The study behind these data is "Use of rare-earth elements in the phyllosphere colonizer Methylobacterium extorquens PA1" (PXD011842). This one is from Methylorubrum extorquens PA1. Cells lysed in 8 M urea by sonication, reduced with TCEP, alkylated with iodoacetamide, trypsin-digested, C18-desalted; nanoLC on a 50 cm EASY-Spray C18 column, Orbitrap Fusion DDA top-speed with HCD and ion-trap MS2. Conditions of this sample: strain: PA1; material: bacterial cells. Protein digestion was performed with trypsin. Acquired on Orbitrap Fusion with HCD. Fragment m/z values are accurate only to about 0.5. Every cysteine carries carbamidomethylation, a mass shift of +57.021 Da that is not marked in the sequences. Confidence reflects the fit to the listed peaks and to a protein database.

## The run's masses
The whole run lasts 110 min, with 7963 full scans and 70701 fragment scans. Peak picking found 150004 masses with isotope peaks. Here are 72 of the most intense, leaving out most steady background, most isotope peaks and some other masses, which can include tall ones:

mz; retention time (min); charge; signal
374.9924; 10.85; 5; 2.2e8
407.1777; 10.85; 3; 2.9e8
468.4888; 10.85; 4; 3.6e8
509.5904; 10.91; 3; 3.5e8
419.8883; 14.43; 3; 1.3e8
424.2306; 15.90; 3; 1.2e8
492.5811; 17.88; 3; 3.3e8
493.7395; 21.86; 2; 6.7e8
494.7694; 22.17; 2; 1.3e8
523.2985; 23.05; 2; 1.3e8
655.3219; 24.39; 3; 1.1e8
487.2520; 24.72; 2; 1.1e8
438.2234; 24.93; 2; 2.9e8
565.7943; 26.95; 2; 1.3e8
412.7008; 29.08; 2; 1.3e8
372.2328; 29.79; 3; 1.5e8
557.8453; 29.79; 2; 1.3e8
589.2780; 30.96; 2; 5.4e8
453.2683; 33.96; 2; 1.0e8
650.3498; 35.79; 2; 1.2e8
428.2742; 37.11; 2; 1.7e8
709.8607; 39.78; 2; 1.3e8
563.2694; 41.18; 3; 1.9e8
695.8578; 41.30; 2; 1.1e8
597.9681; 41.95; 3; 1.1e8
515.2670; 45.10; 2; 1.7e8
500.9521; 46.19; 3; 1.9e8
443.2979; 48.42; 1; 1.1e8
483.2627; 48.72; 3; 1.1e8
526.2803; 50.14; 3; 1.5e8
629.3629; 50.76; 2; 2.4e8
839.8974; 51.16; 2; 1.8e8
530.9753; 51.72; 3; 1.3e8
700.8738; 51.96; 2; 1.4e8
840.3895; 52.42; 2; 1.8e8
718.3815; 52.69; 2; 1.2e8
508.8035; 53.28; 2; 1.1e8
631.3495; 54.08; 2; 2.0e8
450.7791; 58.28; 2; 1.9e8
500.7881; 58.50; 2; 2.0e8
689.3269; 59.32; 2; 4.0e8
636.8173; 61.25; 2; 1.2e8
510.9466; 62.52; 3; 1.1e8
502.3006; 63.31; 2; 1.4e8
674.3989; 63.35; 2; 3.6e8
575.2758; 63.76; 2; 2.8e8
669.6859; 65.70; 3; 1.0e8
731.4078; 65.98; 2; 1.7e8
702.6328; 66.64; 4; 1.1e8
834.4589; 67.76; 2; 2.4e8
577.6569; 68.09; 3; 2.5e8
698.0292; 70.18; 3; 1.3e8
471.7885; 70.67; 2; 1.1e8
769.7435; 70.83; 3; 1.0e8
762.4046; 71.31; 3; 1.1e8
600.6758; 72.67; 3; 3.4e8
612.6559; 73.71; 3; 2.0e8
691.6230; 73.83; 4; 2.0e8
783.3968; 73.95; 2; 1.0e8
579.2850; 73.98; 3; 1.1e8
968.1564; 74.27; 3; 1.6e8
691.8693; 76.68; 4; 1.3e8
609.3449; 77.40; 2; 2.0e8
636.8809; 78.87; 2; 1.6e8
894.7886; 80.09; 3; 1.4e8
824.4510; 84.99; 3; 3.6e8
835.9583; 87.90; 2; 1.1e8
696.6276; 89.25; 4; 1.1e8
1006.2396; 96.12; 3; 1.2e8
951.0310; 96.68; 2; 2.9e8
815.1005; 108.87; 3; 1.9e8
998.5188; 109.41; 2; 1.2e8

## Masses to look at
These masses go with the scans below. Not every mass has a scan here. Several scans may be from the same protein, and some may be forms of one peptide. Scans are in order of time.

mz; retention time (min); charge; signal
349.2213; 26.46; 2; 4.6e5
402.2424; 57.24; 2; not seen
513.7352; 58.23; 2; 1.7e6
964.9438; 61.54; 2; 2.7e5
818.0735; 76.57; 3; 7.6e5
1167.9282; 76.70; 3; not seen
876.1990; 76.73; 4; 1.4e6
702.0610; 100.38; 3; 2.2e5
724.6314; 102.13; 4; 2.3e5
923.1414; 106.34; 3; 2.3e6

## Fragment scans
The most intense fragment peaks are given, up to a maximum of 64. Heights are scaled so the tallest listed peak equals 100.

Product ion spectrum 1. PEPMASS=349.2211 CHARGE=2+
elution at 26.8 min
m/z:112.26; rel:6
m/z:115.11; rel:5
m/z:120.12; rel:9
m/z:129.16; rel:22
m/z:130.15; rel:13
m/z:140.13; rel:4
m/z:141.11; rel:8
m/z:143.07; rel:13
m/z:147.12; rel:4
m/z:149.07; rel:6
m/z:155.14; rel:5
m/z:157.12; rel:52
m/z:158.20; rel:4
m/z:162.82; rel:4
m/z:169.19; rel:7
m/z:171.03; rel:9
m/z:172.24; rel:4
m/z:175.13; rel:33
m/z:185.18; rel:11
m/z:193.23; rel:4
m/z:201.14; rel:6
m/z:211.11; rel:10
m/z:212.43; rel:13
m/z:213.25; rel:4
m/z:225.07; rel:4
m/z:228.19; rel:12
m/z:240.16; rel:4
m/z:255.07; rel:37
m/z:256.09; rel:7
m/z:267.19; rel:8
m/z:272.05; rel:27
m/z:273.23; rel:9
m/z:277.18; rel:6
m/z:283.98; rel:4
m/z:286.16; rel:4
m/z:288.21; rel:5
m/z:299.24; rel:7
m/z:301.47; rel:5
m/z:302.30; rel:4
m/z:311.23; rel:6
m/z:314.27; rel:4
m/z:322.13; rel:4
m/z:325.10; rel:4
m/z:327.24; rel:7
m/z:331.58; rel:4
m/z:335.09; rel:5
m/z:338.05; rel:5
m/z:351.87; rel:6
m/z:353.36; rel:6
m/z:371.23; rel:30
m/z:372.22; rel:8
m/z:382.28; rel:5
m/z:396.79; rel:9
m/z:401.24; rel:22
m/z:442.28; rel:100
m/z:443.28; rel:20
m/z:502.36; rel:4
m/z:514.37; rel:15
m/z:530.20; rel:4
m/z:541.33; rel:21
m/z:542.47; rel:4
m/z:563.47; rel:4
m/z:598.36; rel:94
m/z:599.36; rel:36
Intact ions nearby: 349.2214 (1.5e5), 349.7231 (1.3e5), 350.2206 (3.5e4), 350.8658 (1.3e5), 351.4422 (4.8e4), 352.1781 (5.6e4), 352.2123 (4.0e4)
Best match: VGVAVPR, probability 0.99
Peaks accounted for: 129.16 (a2), 157.12 (b2), 175.13 (y1), 228.19 (a3), 272.05 (y2), 327.24 (b4), 371.23 (y3), 372.22 (y3 isotope), 442.28 (y4), 443.28 (y4 isotope), 541.33 (y5), 542.47 (y5 isotope), 598.36 (y6), 599.36 (y6 isotope)

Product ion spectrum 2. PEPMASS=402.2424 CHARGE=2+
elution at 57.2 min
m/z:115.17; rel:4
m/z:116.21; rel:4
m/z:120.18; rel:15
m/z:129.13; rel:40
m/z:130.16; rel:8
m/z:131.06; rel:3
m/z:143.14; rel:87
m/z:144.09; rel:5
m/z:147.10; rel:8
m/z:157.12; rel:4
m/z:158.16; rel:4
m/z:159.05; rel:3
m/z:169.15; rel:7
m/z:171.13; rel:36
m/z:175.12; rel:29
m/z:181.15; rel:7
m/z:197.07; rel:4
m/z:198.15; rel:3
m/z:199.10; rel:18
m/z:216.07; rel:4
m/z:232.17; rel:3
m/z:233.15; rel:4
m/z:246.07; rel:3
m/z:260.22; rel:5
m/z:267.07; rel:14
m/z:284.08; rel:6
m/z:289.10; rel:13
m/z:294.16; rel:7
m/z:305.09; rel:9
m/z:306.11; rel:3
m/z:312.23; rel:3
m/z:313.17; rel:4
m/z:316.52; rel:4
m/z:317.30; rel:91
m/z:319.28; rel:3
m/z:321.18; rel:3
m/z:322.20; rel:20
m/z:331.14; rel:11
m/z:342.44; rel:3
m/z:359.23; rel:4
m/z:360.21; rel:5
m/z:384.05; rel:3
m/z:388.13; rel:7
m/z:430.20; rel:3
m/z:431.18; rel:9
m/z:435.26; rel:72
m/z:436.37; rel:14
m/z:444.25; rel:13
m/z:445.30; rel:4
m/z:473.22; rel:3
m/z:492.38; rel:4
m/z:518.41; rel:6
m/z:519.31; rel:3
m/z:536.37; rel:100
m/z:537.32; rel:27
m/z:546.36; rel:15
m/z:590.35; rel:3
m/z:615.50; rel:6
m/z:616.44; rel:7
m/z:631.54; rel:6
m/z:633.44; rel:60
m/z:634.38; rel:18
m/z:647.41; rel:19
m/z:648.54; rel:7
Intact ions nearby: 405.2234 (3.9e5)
Best match: GLPTIFR, probability 0.65 or GLPTLFR, probability 0.30
Mass alone cannot separate the I and L versions.
Peaks accounted for, assuming the first: 120.18 (F immonium), 143.14 (a2), 157.12 (y1-H2O), 171.13 (b2), 175.12 (y1), 305.09 (y2-NH3), 317.30 (y5++), 322.20 (y2), 435.26 (y3), 436.37 (y3 isotope), 518.41 (y4-H2O), 536.37 (y4), 537.32 (y4 isotope), 633.44 (y5), 634.38 (y5 isotope)

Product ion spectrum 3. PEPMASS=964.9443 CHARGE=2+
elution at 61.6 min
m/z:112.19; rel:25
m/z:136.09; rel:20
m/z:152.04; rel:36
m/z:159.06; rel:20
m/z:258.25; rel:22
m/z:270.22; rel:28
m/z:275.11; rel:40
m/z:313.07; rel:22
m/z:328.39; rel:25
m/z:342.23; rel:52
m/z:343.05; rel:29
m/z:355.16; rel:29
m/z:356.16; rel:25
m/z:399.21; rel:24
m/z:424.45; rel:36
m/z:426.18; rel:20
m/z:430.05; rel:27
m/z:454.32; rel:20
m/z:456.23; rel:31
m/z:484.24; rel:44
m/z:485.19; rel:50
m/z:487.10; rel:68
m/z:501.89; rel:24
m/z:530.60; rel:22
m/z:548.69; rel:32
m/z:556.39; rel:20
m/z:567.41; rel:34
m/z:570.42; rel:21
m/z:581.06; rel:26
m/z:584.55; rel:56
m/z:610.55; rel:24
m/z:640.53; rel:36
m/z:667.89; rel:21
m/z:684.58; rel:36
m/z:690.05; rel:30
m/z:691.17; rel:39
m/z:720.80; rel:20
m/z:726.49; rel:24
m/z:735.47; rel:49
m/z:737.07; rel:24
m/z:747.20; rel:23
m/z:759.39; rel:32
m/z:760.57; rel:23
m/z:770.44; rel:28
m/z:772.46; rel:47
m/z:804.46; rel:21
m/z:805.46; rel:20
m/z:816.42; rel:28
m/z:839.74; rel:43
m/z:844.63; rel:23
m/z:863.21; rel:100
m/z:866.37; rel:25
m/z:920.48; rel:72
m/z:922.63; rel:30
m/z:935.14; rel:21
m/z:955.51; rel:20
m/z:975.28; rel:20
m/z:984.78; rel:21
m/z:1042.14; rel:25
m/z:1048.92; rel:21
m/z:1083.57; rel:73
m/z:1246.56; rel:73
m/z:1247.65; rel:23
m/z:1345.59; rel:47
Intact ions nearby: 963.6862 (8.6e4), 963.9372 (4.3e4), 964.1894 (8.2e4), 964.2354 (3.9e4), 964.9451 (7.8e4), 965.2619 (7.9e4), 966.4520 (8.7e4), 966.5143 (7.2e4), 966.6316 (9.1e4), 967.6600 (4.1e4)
Best match: AANIDVVYYGGDAQEMGR, probability 0.90
Peaks accounted for: 136.09 (Y immonium), 342.23 (a4), 485.19 (b5), 556.39 (a6), 567.41 (b6-NH3), 584.55 (b6), 691.17 (y6), 863.21 (y8), 920.48 (y9), 1083.57 (y10), 1246.56 (y11), 1247.65 (y11 isotope), 1345.59 (y12)

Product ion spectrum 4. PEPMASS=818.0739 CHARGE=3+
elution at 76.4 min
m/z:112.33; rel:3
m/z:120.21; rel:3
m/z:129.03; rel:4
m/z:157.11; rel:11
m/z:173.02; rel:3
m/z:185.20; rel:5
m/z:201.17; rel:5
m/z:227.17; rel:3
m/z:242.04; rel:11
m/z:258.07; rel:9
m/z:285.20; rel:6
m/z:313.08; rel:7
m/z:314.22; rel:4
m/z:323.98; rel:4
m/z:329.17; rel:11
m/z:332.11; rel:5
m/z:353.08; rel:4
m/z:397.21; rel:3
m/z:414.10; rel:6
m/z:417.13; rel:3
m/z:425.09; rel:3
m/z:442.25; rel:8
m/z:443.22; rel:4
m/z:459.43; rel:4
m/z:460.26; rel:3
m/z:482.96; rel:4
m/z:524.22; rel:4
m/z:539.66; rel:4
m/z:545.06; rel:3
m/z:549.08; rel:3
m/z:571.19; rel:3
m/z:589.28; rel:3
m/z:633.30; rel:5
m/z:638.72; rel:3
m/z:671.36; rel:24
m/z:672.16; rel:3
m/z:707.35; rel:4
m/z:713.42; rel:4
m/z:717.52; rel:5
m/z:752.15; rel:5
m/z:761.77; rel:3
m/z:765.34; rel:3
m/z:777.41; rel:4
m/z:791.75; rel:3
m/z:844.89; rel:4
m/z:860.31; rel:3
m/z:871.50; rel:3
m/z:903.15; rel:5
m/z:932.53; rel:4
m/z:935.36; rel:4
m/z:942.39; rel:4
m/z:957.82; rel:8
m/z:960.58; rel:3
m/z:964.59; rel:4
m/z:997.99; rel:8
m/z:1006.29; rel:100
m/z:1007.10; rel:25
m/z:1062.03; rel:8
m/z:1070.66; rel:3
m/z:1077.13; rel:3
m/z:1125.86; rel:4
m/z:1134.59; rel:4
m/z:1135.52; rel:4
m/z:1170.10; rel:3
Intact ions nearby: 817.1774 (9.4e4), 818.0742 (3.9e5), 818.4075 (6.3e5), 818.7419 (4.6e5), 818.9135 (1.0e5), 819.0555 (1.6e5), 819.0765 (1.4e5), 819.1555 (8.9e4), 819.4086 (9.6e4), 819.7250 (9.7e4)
Best match: ALGAEPPEGFNYELFLDEKGQK, probability 0.99
Peaks accounted for: 157.11 (a2), 185.20 (b2), 242.04 (b3), 258.07 (y2-NH3), 313.08 (b4), 332.11 (y3), 442.25 (b5 or y4-H2O), 589.28 (y5), 671.36 (y17+++), 765.34 (b8), 932.53 (b17++), 1006.29 (y17++), 1070.66 (y18++), 1134.59 (y20++)

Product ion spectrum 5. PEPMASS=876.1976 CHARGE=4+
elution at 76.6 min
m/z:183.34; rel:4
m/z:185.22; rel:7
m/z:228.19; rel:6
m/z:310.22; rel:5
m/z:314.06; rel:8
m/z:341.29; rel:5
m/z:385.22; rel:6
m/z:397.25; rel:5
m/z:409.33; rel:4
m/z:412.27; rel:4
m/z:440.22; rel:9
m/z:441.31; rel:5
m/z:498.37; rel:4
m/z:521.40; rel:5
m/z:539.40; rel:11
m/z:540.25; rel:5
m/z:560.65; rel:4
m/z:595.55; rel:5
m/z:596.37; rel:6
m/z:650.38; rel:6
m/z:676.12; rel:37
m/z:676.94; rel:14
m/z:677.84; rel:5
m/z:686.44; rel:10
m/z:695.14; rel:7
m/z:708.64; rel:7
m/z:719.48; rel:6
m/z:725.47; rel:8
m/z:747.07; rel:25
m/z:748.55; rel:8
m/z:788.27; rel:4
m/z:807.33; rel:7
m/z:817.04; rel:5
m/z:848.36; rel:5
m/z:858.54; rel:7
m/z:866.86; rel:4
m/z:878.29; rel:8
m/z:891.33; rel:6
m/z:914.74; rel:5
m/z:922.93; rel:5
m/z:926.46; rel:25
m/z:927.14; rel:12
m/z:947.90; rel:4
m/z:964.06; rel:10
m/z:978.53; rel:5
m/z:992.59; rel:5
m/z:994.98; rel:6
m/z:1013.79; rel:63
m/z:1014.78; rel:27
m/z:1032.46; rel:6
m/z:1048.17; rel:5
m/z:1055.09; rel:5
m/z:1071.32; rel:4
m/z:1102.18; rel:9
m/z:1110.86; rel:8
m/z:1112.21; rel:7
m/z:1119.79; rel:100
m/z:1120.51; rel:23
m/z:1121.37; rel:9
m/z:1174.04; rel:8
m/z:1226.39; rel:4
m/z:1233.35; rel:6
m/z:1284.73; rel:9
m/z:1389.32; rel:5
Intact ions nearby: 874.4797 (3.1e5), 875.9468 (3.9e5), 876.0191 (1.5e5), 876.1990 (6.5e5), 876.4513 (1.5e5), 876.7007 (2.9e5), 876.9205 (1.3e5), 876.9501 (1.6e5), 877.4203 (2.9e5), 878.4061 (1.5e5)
Best match: LAEALNLPLTQVPDPFGTHDSFGAHNNAELRR with an M+1 precursor, probability 0.85
Peaks accounted for: 185.22 (b2), 385.22 (b4), 498.37 (b5), 676.12 (y18+++), 686.44 (y12++), 725.47 (b7), 747.07 (y20+++), 926.46 (y25+++), 964.06 (y26+++), 992.59 (y8-NH3), 1013.79 (y18++), 1071.32 (y19++), 1119.79 (y20++), 1120.51 (y10-NH3), 1121.37 (y10-NH3 isotope), 1174.04 (b22-H2O++ or b22-NH3++), 1233.35 (y22++), 1284.73 (y11)

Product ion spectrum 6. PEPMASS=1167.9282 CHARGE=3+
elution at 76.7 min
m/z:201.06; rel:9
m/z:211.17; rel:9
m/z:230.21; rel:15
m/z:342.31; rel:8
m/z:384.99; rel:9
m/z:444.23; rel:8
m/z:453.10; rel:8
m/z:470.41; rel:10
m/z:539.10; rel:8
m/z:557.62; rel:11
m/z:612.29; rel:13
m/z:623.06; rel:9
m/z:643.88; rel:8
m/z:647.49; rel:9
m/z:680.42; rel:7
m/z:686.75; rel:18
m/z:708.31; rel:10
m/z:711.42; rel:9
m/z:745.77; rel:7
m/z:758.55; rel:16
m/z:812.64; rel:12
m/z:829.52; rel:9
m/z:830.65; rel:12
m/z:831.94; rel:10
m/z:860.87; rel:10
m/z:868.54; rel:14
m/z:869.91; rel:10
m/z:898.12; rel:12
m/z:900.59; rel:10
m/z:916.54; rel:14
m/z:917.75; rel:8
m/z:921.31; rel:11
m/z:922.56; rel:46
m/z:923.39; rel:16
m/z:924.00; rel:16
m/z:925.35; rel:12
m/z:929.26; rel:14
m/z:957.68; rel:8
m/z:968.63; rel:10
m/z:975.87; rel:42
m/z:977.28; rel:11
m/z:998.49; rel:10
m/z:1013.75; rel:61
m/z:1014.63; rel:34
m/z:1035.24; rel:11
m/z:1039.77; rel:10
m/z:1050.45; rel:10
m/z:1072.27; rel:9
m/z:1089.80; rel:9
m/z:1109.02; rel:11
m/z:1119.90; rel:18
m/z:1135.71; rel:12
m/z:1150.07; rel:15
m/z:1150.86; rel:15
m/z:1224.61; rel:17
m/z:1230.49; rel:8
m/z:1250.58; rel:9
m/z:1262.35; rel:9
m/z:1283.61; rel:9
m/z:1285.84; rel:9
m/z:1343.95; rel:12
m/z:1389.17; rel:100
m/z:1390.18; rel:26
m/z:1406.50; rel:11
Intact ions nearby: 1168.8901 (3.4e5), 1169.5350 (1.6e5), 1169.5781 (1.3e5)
Best match: LAEALNLPLTQVPDPFGTHDSFGAHNNAELRR with an M+1 precursor, probability 0.60 or LAEALNLPLTQVPDPFGTHDSFGAHN(deam)NAELRR, probability 0.20
Either deamidation, or the instrument picked a heavier isotope.
Peaks accounted for, assuming the first: 444.23 (y3), 612.29 (b6), 643.88 (y17+++), 758.55 (y6), 812.64 (y14++), 860.87 (b16++), 1013.75 (y18++), 1039.77 (y28+++), 1109.02 (b21++), 1119.90 (y20++), 1283.61 (y23++), 1389.17 (y25++)

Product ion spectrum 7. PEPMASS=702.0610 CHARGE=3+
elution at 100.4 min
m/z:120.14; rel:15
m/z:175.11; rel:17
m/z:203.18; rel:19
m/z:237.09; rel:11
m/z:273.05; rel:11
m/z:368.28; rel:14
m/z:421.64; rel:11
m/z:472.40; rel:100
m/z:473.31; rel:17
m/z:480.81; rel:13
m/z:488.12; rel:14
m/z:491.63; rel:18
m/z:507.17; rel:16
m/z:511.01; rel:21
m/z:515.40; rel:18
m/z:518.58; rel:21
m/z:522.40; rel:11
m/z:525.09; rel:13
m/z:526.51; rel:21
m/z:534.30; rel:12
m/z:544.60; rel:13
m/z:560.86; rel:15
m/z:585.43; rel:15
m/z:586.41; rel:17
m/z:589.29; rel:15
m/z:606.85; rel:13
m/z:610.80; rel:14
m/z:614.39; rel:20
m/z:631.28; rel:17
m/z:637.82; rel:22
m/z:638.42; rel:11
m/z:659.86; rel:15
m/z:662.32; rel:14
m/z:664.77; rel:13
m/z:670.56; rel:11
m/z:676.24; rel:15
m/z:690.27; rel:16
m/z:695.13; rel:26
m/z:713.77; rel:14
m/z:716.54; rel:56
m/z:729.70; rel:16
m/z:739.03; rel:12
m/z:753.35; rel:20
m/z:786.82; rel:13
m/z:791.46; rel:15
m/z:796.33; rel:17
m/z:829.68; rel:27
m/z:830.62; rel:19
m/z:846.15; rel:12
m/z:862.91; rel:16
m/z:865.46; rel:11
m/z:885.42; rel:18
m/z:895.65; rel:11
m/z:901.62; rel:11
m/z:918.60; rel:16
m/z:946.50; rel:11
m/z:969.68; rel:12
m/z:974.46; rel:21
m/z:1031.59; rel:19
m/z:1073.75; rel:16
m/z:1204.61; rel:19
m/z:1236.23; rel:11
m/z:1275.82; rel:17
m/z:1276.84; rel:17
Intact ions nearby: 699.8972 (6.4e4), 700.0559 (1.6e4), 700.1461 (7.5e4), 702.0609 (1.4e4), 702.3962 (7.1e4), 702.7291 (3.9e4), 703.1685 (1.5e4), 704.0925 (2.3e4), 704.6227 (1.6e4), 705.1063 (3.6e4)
Best match: LVLERYEAVMAIMLPSLR, probability 0.99
Peaks accounted for: 175.11 (y1), 472.40 (y4), 473.31 (y4 isotope), 488.12 (b8++), 585.43 (y5), 638.42 (b11++), 664.77 (y17+++), 695.13 (b12++), 716.54 (y6), 829.68 (y7), 865.46 (b15++), 946.50 (y16++ or a8), 974.46 (b8), 1031.59 (y9), 1073.75 (b9), 1204.61 (b10), 1275.82 (b11)

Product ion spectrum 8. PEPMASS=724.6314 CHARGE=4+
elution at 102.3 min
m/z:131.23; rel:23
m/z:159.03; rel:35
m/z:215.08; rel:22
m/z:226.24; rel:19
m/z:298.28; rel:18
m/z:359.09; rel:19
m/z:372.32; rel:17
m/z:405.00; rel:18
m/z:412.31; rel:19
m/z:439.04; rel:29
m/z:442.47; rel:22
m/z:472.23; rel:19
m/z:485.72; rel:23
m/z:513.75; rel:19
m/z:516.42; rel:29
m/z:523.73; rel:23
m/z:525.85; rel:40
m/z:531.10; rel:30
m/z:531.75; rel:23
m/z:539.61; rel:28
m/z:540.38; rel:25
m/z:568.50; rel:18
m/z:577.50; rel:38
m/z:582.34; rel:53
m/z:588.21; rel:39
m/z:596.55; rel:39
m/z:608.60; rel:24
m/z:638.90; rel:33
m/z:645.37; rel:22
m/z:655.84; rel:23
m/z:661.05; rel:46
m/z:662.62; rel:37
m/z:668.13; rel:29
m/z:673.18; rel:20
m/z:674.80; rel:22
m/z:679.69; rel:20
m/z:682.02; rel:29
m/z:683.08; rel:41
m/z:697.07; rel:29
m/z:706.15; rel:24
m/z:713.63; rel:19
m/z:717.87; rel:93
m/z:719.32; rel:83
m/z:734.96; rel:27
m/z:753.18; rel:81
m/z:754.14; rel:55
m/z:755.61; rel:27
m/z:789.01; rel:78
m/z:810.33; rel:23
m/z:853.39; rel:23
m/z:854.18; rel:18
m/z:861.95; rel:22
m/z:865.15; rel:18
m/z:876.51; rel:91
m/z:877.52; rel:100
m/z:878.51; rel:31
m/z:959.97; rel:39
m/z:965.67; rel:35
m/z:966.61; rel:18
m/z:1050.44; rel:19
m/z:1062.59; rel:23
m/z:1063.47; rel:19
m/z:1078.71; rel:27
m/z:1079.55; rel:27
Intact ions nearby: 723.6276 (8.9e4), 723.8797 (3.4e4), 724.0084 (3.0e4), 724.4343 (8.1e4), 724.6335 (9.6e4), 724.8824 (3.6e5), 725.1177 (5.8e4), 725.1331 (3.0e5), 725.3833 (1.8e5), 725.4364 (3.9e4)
Best match: SAPLRLDPDILEAAASAAAWPFEEARK, probability 0.90
Peaks accounted for: 131.23 (a2), 531.75 (y8++), 596.55 (b11++), 661.05 (b12++), 682.02 (y12++), 683.08 (y19+++), 753.18 (y14++), 853.39 (y16++), 876.51 (y7), 965.67 (b9 or y18++), 1062.59 (y8), 1063.47 (y8 isotope), 1078.71 (b10)

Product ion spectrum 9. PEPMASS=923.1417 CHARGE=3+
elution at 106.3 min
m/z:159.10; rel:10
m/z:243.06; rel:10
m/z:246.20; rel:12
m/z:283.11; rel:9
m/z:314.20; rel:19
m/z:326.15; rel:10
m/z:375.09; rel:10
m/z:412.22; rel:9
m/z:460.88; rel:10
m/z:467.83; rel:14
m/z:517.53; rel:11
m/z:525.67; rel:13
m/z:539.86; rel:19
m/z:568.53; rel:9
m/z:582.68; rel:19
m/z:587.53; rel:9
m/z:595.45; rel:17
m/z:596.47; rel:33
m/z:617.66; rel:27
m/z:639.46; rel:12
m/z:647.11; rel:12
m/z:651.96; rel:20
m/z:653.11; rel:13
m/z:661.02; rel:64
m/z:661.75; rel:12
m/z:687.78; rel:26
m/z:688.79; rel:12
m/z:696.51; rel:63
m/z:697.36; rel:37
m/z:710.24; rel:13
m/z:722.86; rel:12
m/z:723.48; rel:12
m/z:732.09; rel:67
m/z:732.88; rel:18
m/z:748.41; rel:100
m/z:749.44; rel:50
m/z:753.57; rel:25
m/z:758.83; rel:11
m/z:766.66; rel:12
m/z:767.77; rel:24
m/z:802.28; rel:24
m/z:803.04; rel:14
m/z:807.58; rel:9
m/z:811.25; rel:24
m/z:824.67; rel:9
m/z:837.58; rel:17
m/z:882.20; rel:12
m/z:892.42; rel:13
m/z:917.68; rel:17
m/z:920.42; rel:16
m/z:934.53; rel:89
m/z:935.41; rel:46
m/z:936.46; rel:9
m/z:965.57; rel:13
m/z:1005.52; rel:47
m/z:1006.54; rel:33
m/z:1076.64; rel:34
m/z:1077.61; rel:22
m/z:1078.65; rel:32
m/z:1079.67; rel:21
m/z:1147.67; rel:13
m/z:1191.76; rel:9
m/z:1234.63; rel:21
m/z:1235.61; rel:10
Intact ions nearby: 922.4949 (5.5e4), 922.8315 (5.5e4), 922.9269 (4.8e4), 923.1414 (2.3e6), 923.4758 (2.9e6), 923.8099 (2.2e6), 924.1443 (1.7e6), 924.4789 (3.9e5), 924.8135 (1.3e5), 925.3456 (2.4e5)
Compared with scan 8, this peptide measures about 128.09 Da lighter. Recurring here: that scan's b10, b11++ and b12++. Moved by the same mass, divided by the ion's charge: scan 8's y7 to 748.41 (y6 here), y8 to 934.53 (y7 here), y8++ to 467.83 (y7++ here).
Best match: SAPLRLDPDILEAAASAAAWPFEEAR, probability 0.99
Peaks accounted for: 246.20 (y2), 467.83 (y7++), 539.86 (b10++), 596.47 (b11++), 661.02 (b12++), 696.51 (b13++), 732.09 (b14++), 748.41 (y6), 749.44 (y6 isotope), 753.57 (b7), 767.77 (b15++), 811.25 (b16++), 882.20 (b18++), 917.68 (b19++), 934.53 (y7), 935.41 (y7 isotope), 965.57 (b9), 1005.52 (y8), 1006.54 (y8 isotope), 1076.64 (y9), 1077.61 (y9 isotope), 1078.65 (b10), 1079.67 (b10 isotope), 1147.67 (y10), 1191.76 (b11), 1234.63 (y11), 1235.61 (y11 isotope)

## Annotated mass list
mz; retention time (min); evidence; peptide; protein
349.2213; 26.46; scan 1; VGVAVPR; Branched-chain amino acid ABC transporter substrate-binding protein (A0A1S1P8I7)
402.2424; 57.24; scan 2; GLPTIFR (I or L uncertain); Branched-chain amino acid ABC transporter substrate-binding protein (A0A1S1P8I7)
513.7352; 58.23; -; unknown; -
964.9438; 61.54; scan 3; AANIDVVYYGGDAQEMGR; Branched-chain amino acid ABC transporter substrate-binding protein (A0A1S1P8I7)
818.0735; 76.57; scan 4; ALGAEPPEGFNYELFLDEKGQK; lysS
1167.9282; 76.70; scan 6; LAEALNLPLTQVPDPFGTHDSFGAHNNAELRR with an M+1 precursor (uncertain); lysS
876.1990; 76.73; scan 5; LAEALNLPLTQVPDPFGTHDSFGAHNNAELRR with an M+1 precursor; lysS
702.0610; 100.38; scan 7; LVLERYEAVMAIMLPSLR; lysS
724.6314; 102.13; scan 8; SAPLRLDPDILEAAASAAAWPFEEARK; lysS
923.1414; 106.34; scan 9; SAPLRLDPDILEAAASAAAWPFEEAR; lysS

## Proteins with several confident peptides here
- Scans 1, 2 and 3: 3 peptides of Branched-chain amino acid ABC transporter substrate-binding protein (BK022_13670, A0A1S1P8I7, Methylorubrum extorquens). These scans cover residues 33-39, 138-144 and 219-236 of its 374 residues.
- Scans 4, 5, 6, 7, 8 and 9: 5 peptides of Lysine--tRNA ligase (lysS, A0A2N9AQG4, Methylorubrum extorquens). These scans cover residues 17-43, 121-152, 181-198 and 292-313 of its 582 residues.